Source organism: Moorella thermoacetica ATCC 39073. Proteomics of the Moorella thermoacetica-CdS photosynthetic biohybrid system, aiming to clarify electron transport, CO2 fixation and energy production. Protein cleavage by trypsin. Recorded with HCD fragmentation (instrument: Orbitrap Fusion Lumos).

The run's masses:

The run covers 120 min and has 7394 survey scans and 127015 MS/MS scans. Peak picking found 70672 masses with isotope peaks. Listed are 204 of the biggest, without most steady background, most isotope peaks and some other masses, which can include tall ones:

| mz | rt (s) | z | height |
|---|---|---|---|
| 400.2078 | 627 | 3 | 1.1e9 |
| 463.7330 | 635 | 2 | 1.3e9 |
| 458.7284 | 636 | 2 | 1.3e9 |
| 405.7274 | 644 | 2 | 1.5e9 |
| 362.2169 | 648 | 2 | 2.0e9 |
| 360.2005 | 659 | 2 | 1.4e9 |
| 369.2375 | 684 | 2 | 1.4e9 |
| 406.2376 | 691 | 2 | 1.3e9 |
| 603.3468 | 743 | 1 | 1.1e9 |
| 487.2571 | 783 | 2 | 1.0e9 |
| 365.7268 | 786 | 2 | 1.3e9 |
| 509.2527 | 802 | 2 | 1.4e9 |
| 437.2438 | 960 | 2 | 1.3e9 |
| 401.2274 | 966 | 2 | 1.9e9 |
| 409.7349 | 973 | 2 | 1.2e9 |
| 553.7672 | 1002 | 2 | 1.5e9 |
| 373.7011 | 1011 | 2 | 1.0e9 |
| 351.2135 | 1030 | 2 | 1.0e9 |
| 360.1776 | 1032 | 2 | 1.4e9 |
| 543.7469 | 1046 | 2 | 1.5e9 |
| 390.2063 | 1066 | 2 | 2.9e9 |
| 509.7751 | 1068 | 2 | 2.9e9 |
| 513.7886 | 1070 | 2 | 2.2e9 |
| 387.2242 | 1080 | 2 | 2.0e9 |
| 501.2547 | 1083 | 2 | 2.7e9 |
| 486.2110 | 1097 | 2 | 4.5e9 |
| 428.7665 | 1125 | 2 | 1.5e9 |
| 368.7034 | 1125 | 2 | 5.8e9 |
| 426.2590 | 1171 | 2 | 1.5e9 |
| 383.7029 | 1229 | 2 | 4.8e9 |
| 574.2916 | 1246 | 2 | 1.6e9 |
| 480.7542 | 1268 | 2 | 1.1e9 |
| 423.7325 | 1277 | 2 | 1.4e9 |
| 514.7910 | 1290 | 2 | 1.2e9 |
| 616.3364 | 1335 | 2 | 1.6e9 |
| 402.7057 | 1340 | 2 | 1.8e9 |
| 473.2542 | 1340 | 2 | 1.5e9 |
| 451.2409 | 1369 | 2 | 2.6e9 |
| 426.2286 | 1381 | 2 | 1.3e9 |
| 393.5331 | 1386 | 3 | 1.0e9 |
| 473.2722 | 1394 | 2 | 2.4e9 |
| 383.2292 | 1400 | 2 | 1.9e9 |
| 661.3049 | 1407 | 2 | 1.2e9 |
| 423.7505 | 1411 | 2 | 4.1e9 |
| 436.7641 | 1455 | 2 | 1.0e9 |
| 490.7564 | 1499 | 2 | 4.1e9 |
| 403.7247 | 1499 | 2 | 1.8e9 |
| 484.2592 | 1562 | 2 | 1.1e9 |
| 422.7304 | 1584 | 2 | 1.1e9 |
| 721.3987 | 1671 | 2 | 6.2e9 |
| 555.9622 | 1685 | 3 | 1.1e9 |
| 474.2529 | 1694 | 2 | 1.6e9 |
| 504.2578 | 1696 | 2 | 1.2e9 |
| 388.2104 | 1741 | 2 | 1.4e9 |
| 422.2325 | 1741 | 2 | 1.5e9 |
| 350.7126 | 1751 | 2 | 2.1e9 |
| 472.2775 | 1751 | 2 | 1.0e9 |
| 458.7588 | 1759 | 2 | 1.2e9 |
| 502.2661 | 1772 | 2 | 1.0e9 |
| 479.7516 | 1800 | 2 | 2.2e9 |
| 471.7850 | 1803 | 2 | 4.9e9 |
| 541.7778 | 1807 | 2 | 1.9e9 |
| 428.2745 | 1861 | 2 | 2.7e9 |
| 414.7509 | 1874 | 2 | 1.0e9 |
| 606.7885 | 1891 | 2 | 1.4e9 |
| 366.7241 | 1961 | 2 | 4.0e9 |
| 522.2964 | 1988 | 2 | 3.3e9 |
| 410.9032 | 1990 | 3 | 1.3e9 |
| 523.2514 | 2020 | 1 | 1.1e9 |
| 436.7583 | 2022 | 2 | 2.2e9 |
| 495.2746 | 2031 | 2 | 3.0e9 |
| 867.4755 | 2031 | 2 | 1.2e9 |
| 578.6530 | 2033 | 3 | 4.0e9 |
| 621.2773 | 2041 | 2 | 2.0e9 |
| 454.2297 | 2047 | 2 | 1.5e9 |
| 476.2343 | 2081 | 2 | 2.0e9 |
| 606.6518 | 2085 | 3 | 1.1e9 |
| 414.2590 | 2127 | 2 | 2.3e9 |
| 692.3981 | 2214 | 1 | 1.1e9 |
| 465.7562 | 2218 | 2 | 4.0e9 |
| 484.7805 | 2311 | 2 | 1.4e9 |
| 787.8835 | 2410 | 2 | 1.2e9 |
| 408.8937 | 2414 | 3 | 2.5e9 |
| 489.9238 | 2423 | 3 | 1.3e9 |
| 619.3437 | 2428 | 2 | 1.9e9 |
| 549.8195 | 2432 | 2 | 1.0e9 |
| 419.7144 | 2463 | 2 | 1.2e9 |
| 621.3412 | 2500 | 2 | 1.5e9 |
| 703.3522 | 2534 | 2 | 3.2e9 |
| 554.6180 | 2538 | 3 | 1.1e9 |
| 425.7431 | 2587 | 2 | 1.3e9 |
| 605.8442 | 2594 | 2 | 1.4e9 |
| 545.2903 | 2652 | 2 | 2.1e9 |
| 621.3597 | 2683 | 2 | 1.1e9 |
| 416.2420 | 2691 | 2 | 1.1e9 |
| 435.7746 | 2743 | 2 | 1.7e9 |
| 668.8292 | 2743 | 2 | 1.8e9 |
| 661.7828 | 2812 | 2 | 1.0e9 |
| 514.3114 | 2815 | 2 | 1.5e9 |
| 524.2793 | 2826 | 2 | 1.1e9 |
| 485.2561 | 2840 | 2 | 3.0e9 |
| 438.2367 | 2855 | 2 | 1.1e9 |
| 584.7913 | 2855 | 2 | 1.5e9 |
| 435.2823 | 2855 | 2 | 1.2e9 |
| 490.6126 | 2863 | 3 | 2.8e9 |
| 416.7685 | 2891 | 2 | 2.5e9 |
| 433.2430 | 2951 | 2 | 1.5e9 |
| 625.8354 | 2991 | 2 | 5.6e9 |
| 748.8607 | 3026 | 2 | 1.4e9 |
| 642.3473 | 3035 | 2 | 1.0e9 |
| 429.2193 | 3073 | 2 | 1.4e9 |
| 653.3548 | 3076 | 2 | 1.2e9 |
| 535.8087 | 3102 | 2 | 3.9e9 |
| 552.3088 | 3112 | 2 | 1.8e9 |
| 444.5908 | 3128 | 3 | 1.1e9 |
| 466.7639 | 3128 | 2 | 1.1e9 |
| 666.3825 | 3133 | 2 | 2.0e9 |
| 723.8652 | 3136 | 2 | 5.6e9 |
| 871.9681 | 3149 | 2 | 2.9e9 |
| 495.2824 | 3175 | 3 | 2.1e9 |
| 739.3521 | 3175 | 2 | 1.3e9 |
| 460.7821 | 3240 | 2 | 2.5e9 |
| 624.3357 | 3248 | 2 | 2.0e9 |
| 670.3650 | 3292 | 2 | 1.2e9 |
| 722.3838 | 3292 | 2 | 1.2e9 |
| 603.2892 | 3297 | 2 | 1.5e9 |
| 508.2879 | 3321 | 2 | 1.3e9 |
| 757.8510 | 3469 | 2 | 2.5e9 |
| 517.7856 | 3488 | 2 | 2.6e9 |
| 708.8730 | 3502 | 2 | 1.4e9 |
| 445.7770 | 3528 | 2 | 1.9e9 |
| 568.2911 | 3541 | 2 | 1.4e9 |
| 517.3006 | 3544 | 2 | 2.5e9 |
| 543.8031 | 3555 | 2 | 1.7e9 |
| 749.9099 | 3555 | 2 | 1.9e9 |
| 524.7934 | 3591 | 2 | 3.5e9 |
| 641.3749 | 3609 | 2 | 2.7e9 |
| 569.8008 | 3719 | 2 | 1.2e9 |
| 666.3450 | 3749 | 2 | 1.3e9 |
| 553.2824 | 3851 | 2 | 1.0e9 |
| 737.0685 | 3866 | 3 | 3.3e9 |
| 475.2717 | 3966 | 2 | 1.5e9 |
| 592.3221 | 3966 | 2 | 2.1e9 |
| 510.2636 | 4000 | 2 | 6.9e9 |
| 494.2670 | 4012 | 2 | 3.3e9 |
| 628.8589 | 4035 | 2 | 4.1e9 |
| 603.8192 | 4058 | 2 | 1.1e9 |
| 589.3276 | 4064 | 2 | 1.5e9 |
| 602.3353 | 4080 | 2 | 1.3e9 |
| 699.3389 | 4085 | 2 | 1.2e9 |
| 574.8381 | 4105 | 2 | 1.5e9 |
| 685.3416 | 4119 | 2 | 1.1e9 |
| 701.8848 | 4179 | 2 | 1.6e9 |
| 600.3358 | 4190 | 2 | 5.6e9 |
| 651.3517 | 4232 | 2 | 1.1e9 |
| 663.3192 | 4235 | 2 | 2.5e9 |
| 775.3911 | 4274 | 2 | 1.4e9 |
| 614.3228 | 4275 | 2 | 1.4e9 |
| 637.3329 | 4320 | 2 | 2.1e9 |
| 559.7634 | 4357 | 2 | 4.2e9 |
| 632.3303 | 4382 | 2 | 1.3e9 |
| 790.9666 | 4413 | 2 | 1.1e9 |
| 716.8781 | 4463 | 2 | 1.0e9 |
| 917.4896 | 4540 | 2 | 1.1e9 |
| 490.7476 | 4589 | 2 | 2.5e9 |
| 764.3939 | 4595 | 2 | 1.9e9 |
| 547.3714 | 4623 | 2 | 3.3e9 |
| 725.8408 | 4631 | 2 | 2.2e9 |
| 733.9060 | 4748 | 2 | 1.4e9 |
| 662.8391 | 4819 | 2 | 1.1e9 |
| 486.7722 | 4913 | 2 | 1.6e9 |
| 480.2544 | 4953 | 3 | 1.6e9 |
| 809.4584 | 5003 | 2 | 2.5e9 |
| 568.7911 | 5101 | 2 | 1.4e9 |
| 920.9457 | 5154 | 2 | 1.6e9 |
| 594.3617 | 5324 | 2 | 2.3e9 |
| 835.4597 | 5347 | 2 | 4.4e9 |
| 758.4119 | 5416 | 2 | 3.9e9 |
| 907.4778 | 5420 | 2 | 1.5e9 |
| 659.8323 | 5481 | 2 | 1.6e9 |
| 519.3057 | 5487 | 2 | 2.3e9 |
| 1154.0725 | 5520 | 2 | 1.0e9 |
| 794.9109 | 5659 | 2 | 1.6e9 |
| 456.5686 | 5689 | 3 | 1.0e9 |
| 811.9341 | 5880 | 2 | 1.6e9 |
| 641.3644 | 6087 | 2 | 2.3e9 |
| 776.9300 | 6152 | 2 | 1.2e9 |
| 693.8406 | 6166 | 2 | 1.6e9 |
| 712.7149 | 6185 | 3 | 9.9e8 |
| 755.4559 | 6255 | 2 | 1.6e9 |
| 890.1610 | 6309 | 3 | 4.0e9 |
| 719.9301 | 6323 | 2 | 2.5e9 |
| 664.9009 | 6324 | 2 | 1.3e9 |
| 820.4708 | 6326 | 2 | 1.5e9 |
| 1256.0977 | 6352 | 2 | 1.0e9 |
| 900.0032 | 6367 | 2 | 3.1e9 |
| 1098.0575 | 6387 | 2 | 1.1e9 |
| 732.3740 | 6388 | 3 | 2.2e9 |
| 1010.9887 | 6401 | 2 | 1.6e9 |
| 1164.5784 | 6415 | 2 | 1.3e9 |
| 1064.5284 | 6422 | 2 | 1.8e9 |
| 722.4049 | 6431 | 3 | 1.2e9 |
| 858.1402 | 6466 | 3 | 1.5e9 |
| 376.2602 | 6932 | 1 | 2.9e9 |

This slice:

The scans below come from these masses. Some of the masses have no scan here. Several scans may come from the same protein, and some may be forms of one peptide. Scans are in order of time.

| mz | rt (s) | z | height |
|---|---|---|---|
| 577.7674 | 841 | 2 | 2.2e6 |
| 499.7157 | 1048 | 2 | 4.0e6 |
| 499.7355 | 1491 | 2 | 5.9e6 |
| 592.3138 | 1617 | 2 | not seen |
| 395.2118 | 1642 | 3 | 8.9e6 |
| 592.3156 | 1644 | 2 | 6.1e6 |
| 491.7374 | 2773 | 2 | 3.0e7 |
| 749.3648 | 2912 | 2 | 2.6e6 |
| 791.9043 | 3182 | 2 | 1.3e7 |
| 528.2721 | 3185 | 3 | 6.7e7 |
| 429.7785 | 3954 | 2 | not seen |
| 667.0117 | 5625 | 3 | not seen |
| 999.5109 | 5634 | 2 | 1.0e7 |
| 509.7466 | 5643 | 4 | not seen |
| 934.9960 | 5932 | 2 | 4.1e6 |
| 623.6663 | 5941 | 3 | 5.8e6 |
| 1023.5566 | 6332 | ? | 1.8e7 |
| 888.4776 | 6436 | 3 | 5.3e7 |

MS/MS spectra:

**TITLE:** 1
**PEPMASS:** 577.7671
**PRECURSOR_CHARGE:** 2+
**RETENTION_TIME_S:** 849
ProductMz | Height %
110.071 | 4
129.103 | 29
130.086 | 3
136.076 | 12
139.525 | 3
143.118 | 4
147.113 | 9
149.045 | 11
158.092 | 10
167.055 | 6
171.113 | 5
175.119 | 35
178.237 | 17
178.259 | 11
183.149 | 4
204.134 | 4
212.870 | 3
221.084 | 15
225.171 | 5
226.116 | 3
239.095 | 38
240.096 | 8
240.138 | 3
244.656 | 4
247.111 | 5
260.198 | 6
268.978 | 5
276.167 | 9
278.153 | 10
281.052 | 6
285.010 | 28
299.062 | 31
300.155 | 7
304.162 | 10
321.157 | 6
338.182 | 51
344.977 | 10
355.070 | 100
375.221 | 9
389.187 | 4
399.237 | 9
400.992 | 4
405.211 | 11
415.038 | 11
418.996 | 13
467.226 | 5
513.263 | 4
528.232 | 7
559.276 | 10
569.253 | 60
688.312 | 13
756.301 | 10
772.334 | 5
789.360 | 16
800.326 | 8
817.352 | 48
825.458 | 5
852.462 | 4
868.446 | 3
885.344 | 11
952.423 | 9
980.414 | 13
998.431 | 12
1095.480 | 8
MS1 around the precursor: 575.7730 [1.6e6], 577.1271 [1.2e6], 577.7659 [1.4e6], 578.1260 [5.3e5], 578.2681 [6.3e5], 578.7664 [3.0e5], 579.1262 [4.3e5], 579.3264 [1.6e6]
Explained peaks:
m/z 175.119: y1 +R
m/z 338.182: y2 +Y
m/z 467.226: y3 +E
m/z 756.301: y5 +C[Carbamidomethyl]E
m/z 885.344: y6 +E
m/z 998.431: y7 +I
m/z 399.237: b3 +RIE
m/z 559.276: b4 +C[Carbamidomethyl]
m/z 688.312: b5 +E
m/z 817.352: b6 +E
m/z 980.414: b7 +Y
m/z 158.092: y1-NH3
m/z 321.157: y2-NH3
m/z 800.326: b6-NH3
m/z 789.360: a6
m/z 952.423: a7
m/z 569.253: parent-NH3^2+
m/z 136.076: immonium Y
Best candidate: RIEC[Carbamidomethyl]EEYR [almost certain]
Source protein: Glutamine synthetase (Moth_1764, Q2RHM4)

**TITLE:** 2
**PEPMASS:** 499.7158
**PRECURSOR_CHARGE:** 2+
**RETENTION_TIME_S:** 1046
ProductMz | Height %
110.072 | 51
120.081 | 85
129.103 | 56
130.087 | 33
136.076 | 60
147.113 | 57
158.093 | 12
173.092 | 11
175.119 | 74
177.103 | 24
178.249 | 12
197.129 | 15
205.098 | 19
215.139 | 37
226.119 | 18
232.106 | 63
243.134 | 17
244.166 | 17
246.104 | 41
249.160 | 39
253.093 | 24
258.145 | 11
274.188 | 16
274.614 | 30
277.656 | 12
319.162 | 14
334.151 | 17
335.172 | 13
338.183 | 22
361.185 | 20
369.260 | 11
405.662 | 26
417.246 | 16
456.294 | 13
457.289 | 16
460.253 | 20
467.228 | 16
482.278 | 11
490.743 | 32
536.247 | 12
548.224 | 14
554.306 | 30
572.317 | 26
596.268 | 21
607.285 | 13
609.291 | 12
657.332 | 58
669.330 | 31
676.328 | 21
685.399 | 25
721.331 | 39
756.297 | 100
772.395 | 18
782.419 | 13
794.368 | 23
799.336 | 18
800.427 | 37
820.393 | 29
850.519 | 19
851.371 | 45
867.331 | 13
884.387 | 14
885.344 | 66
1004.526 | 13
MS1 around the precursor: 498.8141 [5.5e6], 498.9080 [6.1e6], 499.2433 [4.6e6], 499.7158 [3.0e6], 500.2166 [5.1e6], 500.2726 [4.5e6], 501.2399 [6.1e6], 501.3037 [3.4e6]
Compared with scan 1, this peptide measures about 156.10 Da lighter. Shared peaks include scan 1's y1, y2, y3, y5 and y6. Shifted by that mass: that scan's b3 to 243.134 (b2 here).
Explained peaks:
m/z 175.119: y1 +R
m/z 338.183: y2 +Y
m/z 467.228: y3 +E
m/z 596.268: y4 +E
m/z 756.297: y5 +C[Carbamidomethyl]
m/z 885.344: y6 +E
m/z 243.134: b2 +IE
m/z 158.093: y1-NH3
m/z 867.331: y6-H2O
m/z 215.139: a2
m/z 136.076: immonium Y
Best candidate: IEC[Carbamidomethyl]EEYR [almost certain]
Source protein: Glutamine synthetase (Moth_1764, Q2RHM4)
Likely also present: HDTHGFDIDRPGK (3+), giving y1 147.113, b2 253.093, y4 457.289, b5 548.224, y5 572.317, y6 685.399, y7 800.427

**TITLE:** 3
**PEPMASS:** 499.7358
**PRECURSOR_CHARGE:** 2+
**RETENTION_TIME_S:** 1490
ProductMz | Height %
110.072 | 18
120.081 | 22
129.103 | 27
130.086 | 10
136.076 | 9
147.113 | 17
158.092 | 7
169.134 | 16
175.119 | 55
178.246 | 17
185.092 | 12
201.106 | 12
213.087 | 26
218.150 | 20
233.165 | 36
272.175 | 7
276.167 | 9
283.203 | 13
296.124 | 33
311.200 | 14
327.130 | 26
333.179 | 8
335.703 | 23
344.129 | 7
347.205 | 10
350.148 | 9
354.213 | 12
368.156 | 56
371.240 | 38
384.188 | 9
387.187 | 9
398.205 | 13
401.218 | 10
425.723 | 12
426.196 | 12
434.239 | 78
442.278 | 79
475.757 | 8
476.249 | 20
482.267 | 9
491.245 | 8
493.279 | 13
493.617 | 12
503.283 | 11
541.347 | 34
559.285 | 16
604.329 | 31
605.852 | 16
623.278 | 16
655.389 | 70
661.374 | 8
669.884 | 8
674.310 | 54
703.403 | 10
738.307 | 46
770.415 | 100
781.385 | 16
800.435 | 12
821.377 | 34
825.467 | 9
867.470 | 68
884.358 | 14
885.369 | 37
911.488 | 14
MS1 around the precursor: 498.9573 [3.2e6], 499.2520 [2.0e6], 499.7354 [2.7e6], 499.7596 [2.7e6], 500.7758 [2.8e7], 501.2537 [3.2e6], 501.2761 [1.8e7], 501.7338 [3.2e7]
Explained peaks:
m/z 175.119: y1 +R
m/z 276.167: y2 +T
m/z 347.205: y3 +A
m/z 476.249: y4 +E
m/z 623.278: y5 +M[Oxidation]
m/z 738.307: y6 +D
m/z 885.369: y7 +F
m/z 158.092: y1-NH3
m/z 559.285: y5-CH4SO
m/z 674.310: y6-CH4SO
m/z 821.377: y7-CH4SO
m/z 233.165: a2
m/z 120.081: immonium F
Best candidate: IFDM[Oxidation]EATR [almost certain]
Source protein: Glutamine synthetase (Moth_1764, Q2RHM4)

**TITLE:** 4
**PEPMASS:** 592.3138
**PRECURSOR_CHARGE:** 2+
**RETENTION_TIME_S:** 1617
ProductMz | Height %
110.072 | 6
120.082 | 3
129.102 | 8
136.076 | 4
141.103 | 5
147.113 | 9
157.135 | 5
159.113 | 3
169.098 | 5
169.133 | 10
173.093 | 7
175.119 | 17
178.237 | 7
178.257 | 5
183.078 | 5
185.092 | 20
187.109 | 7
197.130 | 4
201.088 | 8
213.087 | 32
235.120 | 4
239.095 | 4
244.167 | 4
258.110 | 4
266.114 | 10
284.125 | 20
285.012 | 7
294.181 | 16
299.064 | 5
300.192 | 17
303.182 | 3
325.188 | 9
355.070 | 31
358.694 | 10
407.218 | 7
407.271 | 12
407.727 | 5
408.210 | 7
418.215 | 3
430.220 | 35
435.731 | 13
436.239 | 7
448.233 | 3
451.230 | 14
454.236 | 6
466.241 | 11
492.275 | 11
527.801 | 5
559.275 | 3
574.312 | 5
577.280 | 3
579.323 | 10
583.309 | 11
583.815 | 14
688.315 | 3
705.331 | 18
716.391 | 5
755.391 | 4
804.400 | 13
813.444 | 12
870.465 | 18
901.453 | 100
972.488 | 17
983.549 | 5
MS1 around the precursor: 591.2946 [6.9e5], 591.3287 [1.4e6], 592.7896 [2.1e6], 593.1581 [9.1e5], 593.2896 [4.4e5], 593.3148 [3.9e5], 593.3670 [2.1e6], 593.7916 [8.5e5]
Explained peaks:
m/z 175.119: y1 +R
m/z 303.182: y2 +Q
m/z 466.241: y3 +Y
m/z 579.323: y4 +I
m/z 716.391: y5 +H
m/z 358.694: y5^2+
m/z 813.444: y6 +P
m/z 407.218: y6^2+
m/z 870.465: y7 +G
m/z 435.731: y7^2+
m/z 983.549: y8 +L
m/z 492.275: y8^2+
m/z 527.801: y9^2+ +A
m/z 201.088: b2 +EA
m/z 448.233: y3-H2O
m/z 183.078: b2-H2O
m/z 173.093: a2
m/z 583.309: parent-H2O^2+
m/z 110.072: immonium H
m/z 136.076: immonium Y
m/z 583.815: parent-H2O^2+ iso1
Best candidate: EALGPHIYQR [almost certain]
Source protein: Glutamine synthetase (Moth_1764, Q2RHM4)

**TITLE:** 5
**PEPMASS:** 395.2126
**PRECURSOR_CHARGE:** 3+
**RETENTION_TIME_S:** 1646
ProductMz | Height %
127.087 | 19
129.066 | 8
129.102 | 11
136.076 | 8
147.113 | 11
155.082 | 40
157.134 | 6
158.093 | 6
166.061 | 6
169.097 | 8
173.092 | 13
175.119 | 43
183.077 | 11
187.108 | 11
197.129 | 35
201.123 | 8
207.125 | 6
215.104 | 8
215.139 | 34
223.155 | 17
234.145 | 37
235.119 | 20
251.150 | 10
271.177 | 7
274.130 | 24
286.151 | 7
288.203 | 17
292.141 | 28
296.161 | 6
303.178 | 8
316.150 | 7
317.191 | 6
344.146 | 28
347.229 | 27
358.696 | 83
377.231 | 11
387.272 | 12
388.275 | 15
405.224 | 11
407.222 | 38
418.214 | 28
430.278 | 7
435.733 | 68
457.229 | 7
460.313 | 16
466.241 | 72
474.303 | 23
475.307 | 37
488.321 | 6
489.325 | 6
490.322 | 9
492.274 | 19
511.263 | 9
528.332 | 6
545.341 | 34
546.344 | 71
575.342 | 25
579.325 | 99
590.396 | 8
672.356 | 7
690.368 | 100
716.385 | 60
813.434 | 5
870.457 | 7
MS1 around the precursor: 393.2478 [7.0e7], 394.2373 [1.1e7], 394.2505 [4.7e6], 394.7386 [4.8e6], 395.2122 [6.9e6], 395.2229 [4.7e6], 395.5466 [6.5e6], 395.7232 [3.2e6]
Same neutral mass as scan 4, in a different charge state and at about the same time. Recurring here: scan 4's y4, y5, y5^2+, y6, y6^2+, y7, y7^2+ and y8^2+.
Explained peaks:
m/z 175.119: y1 +R
m/z 303.178: y2 +Q
m/z 466.241: y3 +Y
m/z 579.325: y4 +I
m/z 716.385: y5 +H
m/z 358.696: y5^2+
m/z 813.434: y6 +P
m/z 407.222: y6^2+
m/z 870.457: y7 +G
m/z 435.733: y7^2+
m/z 492.274: y8^2+ +L
m/z 158.093: y1-NH3
m/z 286.151: y2-NH3
m/z 183.077: b2-H2O
m/z 296.161: b3-H2O
m/z 173.092: a2
m/z 292.141: internal-GPH
m/z 405.224: internal-LGPH
m/z 511.263: internal-PHIY
m/z 136.076: immonium Y
Best candidate: EALGPHIYQR [almost certain]
Source protein: Glutamine synthetase (Moth_1764, Q2RHM4)
Likely also present: VDDILSK (2+), giving y1 147.113, b2 215.104, y2 234.145, y3 347.229, y4 460.313, y5 575.342, y6 690.368

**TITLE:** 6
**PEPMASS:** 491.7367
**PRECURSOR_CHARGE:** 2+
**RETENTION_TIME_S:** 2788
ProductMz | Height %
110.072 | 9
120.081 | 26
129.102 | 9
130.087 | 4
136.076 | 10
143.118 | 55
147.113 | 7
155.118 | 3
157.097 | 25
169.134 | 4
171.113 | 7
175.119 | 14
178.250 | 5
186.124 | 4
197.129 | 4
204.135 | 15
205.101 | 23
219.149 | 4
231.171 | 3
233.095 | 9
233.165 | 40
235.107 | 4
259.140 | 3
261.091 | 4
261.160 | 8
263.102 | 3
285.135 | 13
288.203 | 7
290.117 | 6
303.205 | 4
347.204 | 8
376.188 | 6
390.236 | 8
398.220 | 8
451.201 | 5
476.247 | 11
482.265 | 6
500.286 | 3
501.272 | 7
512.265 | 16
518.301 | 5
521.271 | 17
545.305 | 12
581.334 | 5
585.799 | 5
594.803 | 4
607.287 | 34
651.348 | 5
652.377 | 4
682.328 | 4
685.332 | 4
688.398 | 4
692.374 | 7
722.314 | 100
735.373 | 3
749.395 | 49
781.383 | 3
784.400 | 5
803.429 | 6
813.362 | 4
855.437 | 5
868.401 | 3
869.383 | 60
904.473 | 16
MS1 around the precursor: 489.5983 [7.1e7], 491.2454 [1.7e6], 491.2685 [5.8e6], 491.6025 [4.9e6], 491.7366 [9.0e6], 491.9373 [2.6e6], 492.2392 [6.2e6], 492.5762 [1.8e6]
Compared with scan 3, this peptide measures about 16.00 Da lighter. Shared peaks include that scan's y1, y3 and y4. Shifted by that mass: scan 3's y5 to 607.287, y6 to 722.314, y7 to 869.383.
Explained peaks:
m/z 175.119: y1 +R
m/z 347.204: y3 +AT
m/z 476.247: y4 +E
m/z 607.287: y5 +M
m/z 722.314: y6 +D
m/z 869.383: y7 +F
m/z 261.160: b2 +IF
m/z 376.188: b3 +D
m/z 259.140: y2-NH3
m/z 233.165: a2
m/z 120.081: immonium F
Best candidate: IFDMEATR [almost certain]
Source protein: Glutamine synthetase (Moth_1764, Q2RHM4)

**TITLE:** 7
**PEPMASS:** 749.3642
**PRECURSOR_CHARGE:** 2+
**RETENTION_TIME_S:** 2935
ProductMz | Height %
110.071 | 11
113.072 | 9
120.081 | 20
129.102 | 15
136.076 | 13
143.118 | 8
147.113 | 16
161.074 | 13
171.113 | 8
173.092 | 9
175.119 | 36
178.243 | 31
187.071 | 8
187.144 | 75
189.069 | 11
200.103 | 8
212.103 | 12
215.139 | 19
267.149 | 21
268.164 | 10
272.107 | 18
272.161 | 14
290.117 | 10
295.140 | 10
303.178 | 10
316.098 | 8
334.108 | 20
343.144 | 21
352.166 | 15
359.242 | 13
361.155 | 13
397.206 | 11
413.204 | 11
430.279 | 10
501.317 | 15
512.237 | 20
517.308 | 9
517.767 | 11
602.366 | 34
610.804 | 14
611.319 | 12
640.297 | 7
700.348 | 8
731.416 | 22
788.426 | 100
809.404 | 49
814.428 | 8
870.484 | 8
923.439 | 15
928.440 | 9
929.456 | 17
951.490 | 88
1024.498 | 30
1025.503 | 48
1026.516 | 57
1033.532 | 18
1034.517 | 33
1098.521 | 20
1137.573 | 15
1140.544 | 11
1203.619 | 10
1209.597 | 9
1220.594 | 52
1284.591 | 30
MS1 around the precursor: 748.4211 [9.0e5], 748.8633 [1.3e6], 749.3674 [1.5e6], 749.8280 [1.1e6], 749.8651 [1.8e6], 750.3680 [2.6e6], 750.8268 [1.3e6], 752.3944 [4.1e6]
Explained peaks:
m/z 147.113: y1 +K
m/z 397.206: y3 +SY
m/z 512.237: y4 +N[Deamidated]
m/z 809.404: y7 +PTV
m/z 923.439: y8 +N
m/z 1024.498: y9 +T
m/z 1137.573: y10 +I
m/z 189.069: b2 +GM
m/z 290.117: b3 +T
m/z 361.155: b4 +A
m/z 129.102: y1-H2O
m/z 272.107: b3-H2O
m/z 343.144: b4-H2O
m/z 161.074: a2
m/z 136.076: immonium Y
Best candidate: GMTAITNPTVN[Deamidated]SYK [almost certain]
Source protein: Glutamine synthetase (Moth_1764, Q2RHM4)

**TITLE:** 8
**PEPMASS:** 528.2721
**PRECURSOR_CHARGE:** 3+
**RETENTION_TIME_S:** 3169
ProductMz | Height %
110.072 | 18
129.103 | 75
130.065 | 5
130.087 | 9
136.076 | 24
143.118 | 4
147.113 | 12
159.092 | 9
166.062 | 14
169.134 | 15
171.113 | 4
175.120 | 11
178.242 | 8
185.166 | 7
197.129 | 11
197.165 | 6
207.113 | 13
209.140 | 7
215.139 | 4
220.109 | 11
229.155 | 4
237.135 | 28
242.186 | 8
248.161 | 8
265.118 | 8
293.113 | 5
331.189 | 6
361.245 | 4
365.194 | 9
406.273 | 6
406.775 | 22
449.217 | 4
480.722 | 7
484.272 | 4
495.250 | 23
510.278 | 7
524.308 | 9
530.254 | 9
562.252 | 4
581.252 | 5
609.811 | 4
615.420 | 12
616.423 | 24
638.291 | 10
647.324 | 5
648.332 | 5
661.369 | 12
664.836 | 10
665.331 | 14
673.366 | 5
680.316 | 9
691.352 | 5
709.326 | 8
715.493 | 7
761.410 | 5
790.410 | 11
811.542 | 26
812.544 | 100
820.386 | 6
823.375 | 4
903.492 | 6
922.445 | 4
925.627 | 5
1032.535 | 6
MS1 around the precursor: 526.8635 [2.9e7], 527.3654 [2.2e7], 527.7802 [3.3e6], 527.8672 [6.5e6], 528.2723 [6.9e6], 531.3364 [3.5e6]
Explained peaks:
m/z 147.113: y1 +K
m/z 248.161: y2 +T
m/z 361.245: y3 +L
m/z 524.308: y4 +Y
m/z 661.369: y5 +H
m/z 331.189: y5^2+
m/z 790.410: y6 +E
m/z 903.492: y7 +I
m/z 1032.535: y8 +E
m/z 609.811: y9^2+ +W
m/z 495.250: y11^3+ +HQ
m/z 237.135: b2 +VH
m/z 365.194: b3 +Q
m/z 680.316: b5 +WE
m/z 922.445: b7 +IE
m/z 530.254: b8^2+ +H
m/z 129.103: y1-H2O
m/z 130.087: y1-NH3
m/z 664.836: y10-H2O^2+
m/z 665.331: y10-NH3^2+
m/z 209.140: a2
m/z 110.072: immonium H
m/z 136.076: immonium Y
m/z 159.092: immonium W
Best candidate: VHQWEIEHYLTK [almost certain]
Source protein: Glutamine synthetase (Moth_1764, Q2RHM4)

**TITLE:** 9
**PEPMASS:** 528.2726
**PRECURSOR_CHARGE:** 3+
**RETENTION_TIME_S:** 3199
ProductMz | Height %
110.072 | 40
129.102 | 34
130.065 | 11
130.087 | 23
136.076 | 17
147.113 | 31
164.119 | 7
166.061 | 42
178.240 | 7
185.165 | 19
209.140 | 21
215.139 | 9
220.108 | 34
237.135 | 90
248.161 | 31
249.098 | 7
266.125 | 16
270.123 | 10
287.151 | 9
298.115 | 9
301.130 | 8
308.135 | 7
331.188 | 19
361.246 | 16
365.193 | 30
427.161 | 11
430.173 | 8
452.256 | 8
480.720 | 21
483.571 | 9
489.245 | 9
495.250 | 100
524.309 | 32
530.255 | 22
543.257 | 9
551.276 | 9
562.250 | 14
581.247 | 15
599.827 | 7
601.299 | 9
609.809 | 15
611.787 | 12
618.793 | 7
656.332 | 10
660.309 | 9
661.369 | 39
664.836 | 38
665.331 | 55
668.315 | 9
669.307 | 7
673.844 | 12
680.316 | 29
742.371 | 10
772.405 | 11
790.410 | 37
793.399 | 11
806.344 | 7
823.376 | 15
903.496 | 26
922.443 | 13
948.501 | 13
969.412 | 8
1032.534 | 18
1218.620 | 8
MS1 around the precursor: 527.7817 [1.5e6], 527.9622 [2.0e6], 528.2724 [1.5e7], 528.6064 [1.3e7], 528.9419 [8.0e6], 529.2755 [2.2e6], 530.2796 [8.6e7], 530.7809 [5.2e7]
The same precursor as scan 8 and at about the same time. The peaks in common include scan 8's y4, y5, y5^2+, y6, y7, y8, y9^2+ and y11^3+.
Explained peaks:
m/z 147.113: y1 +K
m/z 248.161: y2 +T
m/z 361.246: y3 +L
m/z 524.309: y4 +Y
m/z 661.369: y5 +H
m/z 331.188: y5^2+
m/z 790.410: y6 +E
m/z 903.496: y7 +I
m/z 452.256: y7^2+
m/z 1032.534: y8 +E
m/z 1218.620: y9 +W
m/z 609.809: y9^2+
m/z 673.844: y10^2+ +Q
m/z 742.371: y11^2+ +H
m/z 495.250: y11^3+
m/z 237.135: b2 +VH
m/z 365.193: b3 +Q
m/z 551.276: b4 +W
m/z 680.316: b5 +E
m/z 793.399: b6 +I
m/z 922.443: b7 +E
m/z 530.255: b8^2+ +H
m/z 611.787: b9^2+ +Y
m/z 129.102: y1-H2O
m/z 130.087: y1-NH3
m/z 772.405: y6-H2O
m/z 601.299: y9-NH3^2+
m/z 664.836: y10-H2O^2+
m/z 665.331: y10-NH3^2+
m/z 209.140: a2
m/z 215.139: internal-LT
m/z 266.125: internal-HQ
m/z 301.130: internal-HY
m/z 430.173: internal-EHY
m/z 543.257: internal-IEHY
m/z 581.247: internal-HQWE
m/z 110.072: immonium H
m/z 136.076: immonium Y
Best candidate: VHQWEIEHYLTK [almost certain]
Source protein: Glutamine synthetase (Moth_1764, Q2RHM4)

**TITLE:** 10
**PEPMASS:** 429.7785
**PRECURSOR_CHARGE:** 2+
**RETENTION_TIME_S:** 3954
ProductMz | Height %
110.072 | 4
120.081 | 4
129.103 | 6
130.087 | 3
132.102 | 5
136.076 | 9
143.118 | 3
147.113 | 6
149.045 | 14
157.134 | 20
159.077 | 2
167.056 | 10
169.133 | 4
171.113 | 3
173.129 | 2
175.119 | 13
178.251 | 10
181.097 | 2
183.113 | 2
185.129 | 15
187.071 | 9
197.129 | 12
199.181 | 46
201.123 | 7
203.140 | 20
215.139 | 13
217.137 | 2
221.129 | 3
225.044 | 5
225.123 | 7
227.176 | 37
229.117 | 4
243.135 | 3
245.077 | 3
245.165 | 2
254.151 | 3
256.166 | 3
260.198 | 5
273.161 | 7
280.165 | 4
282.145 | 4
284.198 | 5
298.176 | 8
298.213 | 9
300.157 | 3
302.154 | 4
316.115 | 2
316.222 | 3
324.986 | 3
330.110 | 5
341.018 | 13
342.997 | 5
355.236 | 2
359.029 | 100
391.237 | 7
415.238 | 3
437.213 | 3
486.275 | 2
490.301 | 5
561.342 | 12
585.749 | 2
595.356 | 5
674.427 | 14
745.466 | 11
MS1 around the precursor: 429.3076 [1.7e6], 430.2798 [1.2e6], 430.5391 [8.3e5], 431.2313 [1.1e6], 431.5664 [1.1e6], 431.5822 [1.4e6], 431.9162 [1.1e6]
Explained peaks:
m/z 147.113: y1 +K
m/z 260.198: y2 +L
m/z 391.237: y3 +M
m/z 561.342: y5 +AV
m/z 674.427: y6 +I
m/z 745.466: y7 +A
m/z 185.129: b2 +LA
m/z 298.213: b3 +I
m/z 129.103: y1-H2O
m/z 130.087: y1-NH3
m/z 157.134: a2
Best candidate: LAIAVMLK [more likely than not]; or LALAVMLK [less likely]
Source protein: Glutamine synthetase (Moth_1764, Q2RHM4)

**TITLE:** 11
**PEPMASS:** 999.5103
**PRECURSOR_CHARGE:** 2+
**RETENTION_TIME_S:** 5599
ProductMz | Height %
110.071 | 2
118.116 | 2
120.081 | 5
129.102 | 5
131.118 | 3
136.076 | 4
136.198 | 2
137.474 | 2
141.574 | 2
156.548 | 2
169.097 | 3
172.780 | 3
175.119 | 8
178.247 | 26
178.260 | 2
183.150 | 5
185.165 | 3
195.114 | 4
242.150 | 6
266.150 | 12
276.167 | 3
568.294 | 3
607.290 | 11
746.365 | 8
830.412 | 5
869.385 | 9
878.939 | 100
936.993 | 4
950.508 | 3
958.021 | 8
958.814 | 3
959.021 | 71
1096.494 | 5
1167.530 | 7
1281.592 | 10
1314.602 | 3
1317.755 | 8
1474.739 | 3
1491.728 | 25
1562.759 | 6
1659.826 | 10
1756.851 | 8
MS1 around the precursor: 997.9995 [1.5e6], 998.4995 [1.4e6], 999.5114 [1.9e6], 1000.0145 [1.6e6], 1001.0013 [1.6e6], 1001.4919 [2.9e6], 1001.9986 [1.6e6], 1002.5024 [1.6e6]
Against scan 6, this peptide measures about 1015.55 Da heavier. Shared peaks include that scan's y1, y5 and y7.
Explained peaks:
m/z 175.119: y1 +R
m/z 276.167: y2 +T
m/z 607.290: y5 +MEA
m/z 869.385: y7 +FD
m/z 1096.494: y9 +NI
m/z 1281.592: y11 +NA
m/z 1491.728: y13 +PI
m/z 746.365: y13^2+
m/z 1562.759: y14 +A
m/z 1659.826: y15 +P
m/z 830.412: y15^2+
m/z 1756.851: y16 +P
m/z 878.939: y16^2+
m/z 242.150: b2 +IQ
m/z 169.097: internal-PA
m/z 195.114: internal-PP
m/z 266.150: internal-PPA
m/z 120.081: immonium F
Best candidate: IQPPAPINANIFDMEATR [almost certain]
Source protein: Glutamine synthetase (Moth_1764, Q2RHM4)

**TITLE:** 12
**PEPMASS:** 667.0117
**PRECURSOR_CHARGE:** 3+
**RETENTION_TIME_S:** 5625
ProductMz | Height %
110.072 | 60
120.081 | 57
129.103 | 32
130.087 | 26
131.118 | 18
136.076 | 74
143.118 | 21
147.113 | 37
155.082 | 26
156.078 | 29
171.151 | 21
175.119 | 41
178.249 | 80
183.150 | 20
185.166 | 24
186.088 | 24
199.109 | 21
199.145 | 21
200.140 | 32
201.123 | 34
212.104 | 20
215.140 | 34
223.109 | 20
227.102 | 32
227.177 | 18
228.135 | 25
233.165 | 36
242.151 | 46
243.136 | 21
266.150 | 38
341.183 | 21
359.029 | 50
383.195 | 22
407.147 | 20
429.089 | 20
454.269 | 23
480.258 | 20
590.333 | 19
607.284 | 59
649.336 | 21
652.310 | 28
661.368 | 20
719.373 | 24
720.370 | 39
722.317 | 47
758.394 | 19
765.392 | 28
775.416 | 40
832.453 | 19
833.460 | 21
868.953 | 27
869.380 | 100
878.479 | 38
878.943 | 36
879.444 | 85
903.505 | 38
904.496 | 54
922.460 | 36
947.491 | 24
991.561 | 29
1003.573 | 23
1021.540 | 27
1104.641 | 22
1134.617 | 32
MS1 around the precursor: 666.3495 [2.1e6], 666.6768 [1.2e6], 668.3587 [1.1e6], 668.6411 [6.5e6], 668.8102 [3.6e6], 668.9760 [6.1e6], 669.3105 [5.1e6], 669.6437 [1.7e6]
Explained peaks:
m/z 175.119: y1 +R
m/z 607.284: y5
m/z 722.317: y6 +D
m/z 869.380: y7 +F
m/z 878.943: y16^2+
m/z 242.151: b2 +IQ
m/z 120.081: immonium F
m/z 879.444: y16^2+ iso1
Best candidate: IQPPAPINANIFDMEATR picked at isotope +1 [highly likely]
Source protein: Glutamine synthetase (Moth_1764, Q2RHM4)

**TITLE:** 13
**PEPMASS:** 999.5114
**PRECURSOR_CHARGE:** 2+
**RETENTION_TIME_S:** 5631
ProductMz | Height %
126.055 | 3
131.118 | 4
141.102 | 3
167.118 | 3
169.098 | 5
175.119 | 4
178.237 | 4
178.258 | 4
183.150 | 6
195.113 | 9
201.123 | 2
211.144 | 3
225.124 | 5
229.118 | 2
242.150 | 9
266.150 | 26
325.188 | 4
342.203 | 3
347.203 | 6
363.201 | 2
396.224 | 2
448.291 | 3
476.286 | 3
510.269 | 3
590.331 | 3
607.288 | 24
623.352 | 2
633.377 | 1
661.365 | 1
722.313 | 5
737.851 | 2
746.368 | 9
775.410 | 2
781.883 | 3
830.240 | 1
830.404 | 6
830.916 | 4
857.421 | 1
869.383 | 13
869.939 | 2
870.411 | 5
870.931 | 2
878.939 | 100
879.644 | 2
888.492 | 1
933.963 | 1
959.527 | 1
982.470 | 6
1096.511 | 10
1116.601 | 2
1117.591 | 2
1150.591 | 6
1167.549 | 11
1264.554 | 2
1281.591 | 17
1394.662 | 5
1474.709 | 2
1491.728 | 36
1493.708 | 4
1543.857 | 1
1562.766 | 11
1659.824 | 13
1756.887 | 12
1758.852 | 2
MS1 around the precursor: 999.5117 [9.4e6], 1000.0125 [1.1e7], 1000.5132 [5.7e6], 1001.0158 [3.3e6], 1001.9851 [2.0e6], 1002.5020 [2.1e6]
The same precursor as scan 11. Recurring here: that scan's y7, y9, y11, y13, y13^2+, y14, y15 and y16^2+.
Explained peaks:
m/z 175.119: y1 +R
m/z 347.203: y3 +AT
m/z 607.288: y5 +ME
m/z 722.313: y6 +D
m/z 869.383: y7 +F
m/z 982.470: y8 +I
m/z 1096.511: y9 +N
m/z 1167.549: y10 +A
m/z 1281.591: y11 +N
m/z 1491.728: y13 +PI
m/z 746.368: y13^2+
m/z 1562.766: y14 +A
m/z 781.883: y14^2+
m/z 1659.824: y15 +P
m/z 878.939: y16^2+ +P
m/z 242.150: b2 +IQ
m/z 1264.554: y11-NH3
m/z 1474.709: y13-NH3
m/z 737.851: y13-NH3^2+
m/z 869.939: y16-H2O^2+
m/z 933.963: y17-H2O^2+
m/z 225.124: b2-NH3
m/z 141.102: internal-PA-CO
m/z 167.118: internal-PP-CO
m/z 169.098: internal-PA
m/z 183.150: internal-PI-CO
m/z 195.113: internal-PP
m/z 211.144: internal-PI
m/z 266.150: internal-PPA
m/z 325.188: internal-PIN
m/z 363.201: internal-PPAP
m/z 396.224: internal-APIN
m/z 476.286: internal-PPAPI
m/z 510.269: internal-PINAN
m/z 590.331: internal-PPAPIN
m/z 623.352: internal-PINANI
Best candidate: IQPPAPINANIFDMEATR [almost certain]
Source protein: Glutamine synthetase (Moth_1764, Q2RHM4)

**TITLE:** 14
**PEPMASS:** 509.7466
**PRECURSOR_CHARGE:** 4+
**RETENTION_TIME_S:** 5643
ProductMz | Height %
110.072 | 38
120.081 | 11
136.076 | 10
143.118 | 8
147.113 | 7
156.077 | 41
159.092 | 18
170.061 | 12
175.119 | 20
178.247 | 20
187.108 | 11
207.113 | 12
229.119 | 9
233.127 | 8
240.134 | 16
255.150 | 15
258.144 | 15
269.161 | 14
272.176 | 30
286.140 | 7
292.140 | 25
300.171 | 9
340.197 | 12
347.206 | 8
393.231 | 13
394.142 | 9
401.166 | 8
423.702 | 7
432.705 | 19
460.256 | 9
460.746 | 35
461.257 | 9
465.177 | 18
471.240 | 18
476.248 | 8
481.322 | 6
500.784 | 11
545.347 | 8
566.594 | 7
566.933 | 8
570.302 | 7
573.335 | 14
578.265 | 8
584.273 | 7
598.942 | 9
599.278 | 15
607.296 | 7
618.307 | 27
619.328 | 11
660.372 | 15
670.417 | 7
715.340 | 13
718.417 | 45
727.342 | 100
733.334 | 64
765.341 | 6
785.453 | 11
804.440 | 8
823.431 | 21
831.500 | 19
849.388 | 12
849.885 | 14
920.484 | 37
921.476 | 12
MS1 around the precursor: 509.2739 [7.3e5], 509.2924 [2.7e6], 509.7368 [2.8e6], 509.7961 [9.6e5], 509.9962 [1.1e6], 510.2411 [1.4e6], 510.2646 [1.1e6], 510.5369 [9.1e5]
Explained peaks:
m/z 175.119: y1 +R
m/z 347.206: y3 +AT
m/z 476.248: y4 +E
m/z 607.296: y5 +M
m/z 765.341: y13^2+
m/z 849.388: y15^2+ +PA
m/z 120.081: immonium F
m/z 849.885: y15^2+ iso1
Best candidate: IQPPAPINANIFDMEATR with a calcium ion in place of two protons (+37.947 Da); the site is not settled [about even]
Source protein: Glutamine synthetase (Moth_1764, Q2RHM4), if the peptide is right

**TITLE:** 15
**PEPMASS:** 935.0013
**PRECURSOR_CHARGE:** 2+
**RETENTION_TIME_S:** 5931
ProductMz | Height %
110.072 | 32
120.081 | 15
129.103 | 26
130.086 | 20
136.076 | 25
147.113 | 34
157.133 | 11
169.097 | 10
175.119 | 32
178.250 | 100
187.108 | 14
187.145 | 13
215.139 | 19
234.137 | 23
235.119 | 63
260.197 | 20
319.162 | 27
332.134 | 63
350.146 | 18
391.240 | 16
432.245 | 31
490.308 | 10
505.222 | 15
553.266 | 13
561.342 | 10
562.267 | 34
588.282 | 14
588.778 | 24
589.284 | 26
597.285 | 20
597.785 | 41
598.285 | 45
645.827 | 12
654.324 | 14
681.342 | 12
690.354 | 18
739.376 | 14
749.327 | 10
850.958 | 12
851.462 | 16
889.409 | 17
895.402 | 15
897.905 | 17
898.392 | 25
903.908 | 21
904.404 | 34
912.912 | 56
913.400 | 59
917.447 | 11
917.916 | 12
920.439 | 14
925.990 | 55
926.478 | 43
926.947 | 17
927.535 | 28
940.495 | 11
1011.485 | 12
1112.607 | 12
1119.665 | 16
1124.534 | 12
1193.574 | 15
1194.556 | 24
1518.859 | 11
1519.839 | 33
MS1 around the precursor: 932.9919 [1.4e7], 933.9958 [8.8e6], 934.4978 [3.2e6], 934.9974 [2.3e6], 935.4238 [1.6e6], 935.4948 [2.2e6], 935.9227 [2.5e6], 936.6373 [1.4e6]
Explained peaks:
m/z 147.113: y1 +K
m/z 260.197: y2 +L
m/z 391.240: y3 +M
m/z 490.308: y4 +V
m/z 561.342: y5 +A
m/z 235.119: b2 +HP
m/z 350.146: b3 +D
m/z 749.327: b7
m/z 505.222: b9^2+ +PY
m/z 1193.574: b11 +LA
m/z 597.285: b11^2+
m/z 129.103: y1-H2O
m/z 130.086: y1-NH3
m/z 332.134: b3-H2O
m/z 588.282: b11-H2O^2+
m/z 588.778: b11-NH3^2+
m/z 110.072: immonium H
m/z 136.076: immonium Y
m/z 589.284: b11-NH3^2+ iso1
m/z 597.785: b11^2+ iso1
m/z 598.285: b11^2+ iso2
Best candidate: HPDPSTNPYLAIAVMLK picked at isotope +2 [almost certain]
Source protein: Glutamine synthetase (Moth_1764, Q2RHM4)

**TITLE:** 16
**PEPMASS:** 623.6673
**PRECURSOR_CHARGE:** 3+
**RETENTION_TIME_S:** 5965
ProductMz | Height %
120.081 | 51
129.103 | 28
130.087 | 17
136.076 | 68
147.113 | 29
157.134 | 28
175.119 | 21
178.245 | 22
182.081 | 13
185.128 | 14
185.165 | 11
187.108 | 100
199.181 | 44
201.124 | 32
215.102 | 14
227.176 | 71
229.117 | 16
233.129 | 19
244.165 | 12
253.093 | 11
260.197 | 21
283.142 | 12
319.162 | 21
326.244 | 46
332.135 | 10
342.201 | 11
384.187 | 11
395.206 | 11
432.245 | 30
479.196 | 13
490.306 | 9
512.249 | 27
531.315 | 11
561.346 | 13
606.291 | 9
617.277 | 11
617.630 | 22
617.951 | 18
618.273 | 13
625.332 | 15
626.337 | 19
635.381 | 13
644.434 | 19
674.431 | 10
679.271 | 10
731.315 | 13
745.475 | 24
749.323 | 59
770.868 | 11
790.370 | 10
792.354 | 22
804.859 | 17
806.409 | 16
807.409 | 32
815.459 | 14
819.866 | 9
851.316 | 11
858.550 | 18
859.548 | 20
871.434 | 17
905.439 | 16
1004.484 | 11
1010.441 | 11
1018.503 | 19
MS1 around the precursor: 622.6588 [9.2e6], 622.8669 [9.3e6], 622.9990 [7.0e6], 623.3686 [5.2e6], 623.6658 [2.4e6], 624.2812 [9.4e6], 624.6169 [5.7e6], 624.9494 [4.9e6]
Explained peaks:
m/z 147.113: y1 +K
m/z 260.197: y2 +L
m/z 490.306: y4 +VM
m/z 561.346: y5 +A
m/z 674.431: y6 +I
m/z 858.550: y8 +LA
m/z 749.323: b7
m/z 129.103: y1-H2O
m/z 130.087: y1-NH3
m/z 332.135: b3-H2O
m/z 731.315: b7-H2O
m/z 136.076: immonium Y
m/z 859.548: y8 iso1
Best candidate: HPDPSTNPYLAIAVMLK picked at isotope +2 [almost certain]
Source protein: Glutamine synthetase (Moth_1764, Q2RHM4)

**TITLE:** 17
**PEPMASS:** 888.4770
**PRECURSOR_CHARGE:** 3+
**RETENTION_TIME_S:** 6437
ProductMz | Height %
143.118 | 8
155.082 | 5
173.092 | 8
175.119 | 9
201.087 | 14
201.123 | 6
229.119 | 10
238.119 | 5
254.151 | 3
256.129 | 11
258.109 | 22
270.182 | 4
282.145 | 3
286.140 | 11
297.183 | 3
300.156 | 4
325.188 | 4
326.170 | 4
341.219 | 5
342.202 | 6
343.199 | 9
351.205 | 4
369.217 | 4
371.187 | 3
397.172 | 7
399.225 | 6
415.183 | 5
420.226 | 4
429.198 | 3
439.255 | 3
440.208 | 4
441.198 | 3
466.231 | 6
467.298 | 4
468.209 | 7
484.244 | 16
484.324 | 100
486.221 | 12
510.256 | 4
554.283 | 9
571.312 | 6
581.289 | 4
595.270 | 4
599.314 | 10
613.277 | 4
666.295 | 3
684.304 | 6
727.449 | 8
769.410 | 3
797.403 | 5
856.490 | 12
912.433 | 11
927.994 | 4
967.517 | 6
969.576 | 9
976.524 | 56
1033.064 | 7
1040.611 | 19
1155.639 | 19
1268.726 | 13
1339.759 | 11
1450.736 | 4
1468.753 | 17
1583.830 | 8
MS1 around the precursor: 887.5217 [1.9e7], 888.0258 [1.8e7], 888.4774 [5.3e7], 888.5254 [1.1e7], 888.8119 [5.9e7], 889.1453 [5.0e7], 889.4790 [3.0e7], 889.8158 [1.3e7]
Explained peaks:
m/z 175.119: y1 +R
m/z 484.324: y4 +PVI
m/z 727.449: y6 +KD
m/z 856.490: y7 +E
m/z 969.576: y8 +L
m/z 1040.611: y9 +A
m/z 1155.639: y10 +D
m/z 1268.726: y11 +L
m/z 1339.759: y12 +A
m/z 1583.830: y14 +DE
m/z 927.994: y17^2+ +GTL
m/z 976.524: y18^2+ +P
m/z 1033.064: y19^2+ +L
m/z 201.087: b2 +AE
m/z 258.109: b3 +G
m/z 486.221: b5 +ID
m/z 967.517: b10
m/z 467.298: y4-NH3
m/z 468.209: b5-H2O
m/z 581.289: b6-H2O
m/z 173.092: a2
m/z 155.082: internal-PG
m/z 201.123: internal-ID-CO
m/z 229.119: internal-ID
m/z 238.119: internal-PGT-H2O
m/z 256.129: internal-PGT
m/z 282.145: internal-EGI-H2O
m/z 286.140: internal-GID
m/z 300.156: internal-EGI
m/z 342.202: internal-IDL
m/z 399.225: internal-GIDL
m/z 415.183: internal-EGID
m/z 429.198: internal-LDEA
m/z 439.255: internal-DLLP
m/z 484.244: internal-PGTLD
Best candidate: AEGIDLLPGTLDEALDALEKDPVIR [almost certain]
Source protein: Glutamine synthetase (Moth_1764, Q2RHM4)

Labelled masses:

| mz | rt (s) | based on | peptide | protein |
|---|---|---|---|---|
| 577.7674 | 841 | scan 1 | RIEC[Carbamidomethyl]EEYR | Glutamine synthetase (Q2RHM4) |
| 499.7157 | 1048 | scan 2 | IEC[Carbamidomethyl]EEYR | Glutamine synthetase (Q2RHM4) |
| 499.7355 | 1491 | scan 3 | IFDM[Oxidation]EATR | Glutamine synthetase (Q2RHM4) |
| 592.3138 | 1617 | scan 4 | EALGPHIYQR | Glutamine synthetase (Q2RHM4) |
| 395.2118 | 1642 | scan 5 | EALGPHIYQR | Glutamine synthetase (Q2RHM4) |
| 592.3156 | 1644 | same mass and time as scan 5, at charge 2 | EALGPHIYQR | Glutamine synthetase (Q2RHM4) |
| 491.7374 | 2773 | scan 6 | IFDMEATR | Glutamine synthetase (Q2RHM4) |
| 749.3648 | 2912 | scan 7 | GMTAITNPTVN[Deamidated]SYK | Glutamine synthetase (Q2RHM4) |
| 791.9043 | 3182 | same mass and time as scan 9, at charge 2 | VHQWEIEHYLTK | Glutamine synthetase (Q2RHM4) |
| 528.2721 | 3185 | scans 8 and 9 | VHQWEIEHYLTK | Glutamine synthetase (Q2RHM4) |
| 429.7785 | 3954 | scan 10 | LAIAVMLK (I or L uncertain) | Glutamine synthetase (Q2RHM4) |
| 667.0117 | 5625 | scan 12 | IQPPAPINANIFDMEATR picked at isotope +1 | Glutamine synthetase (Q2RHM4) |
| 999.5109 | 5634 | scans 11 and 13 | IQPPAPINANIFDMEATR | Glutamine synthetase (Q2RHM4) |
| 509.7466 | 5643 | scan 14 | IQPPAPINANIFDMEATR and a calcium ion in place of two protons (+37.947 Da), position not fixed by the fragments (only a guess) | Glutamine synthetase (Q2RHM4), if the peptide is right |
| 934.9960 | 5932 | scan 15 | HPDPSTNPYLAIAVMLK picked at isotope +2 | Glutamine synthetase (Q2RHM4) |
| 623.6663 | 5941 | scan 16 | HPDPSTNPYLAIAVMLK picked at isotope +2 | Glutamine synthetase (Q2RHM4) |
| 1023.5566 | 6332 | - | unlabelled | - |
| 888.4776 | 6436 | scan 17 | AEGIDLLPGTLDEALDALEKDPVIR | Glutamine synthetase (Q2RHM4) |

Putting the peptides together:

- Scans 1, 2, 3, 4, 5, 6, 7, 8, 9, 10, 11, 12, 13, 15, 16 and 17: 10 peptides of Glutamine synthetase (Moth_1764, Q2RHM4). These scans cover residues 282-295, 334-350, 360-377, 380-414, 420-427 and 430-441 of its 442 residues. Scan 14 may belong here too.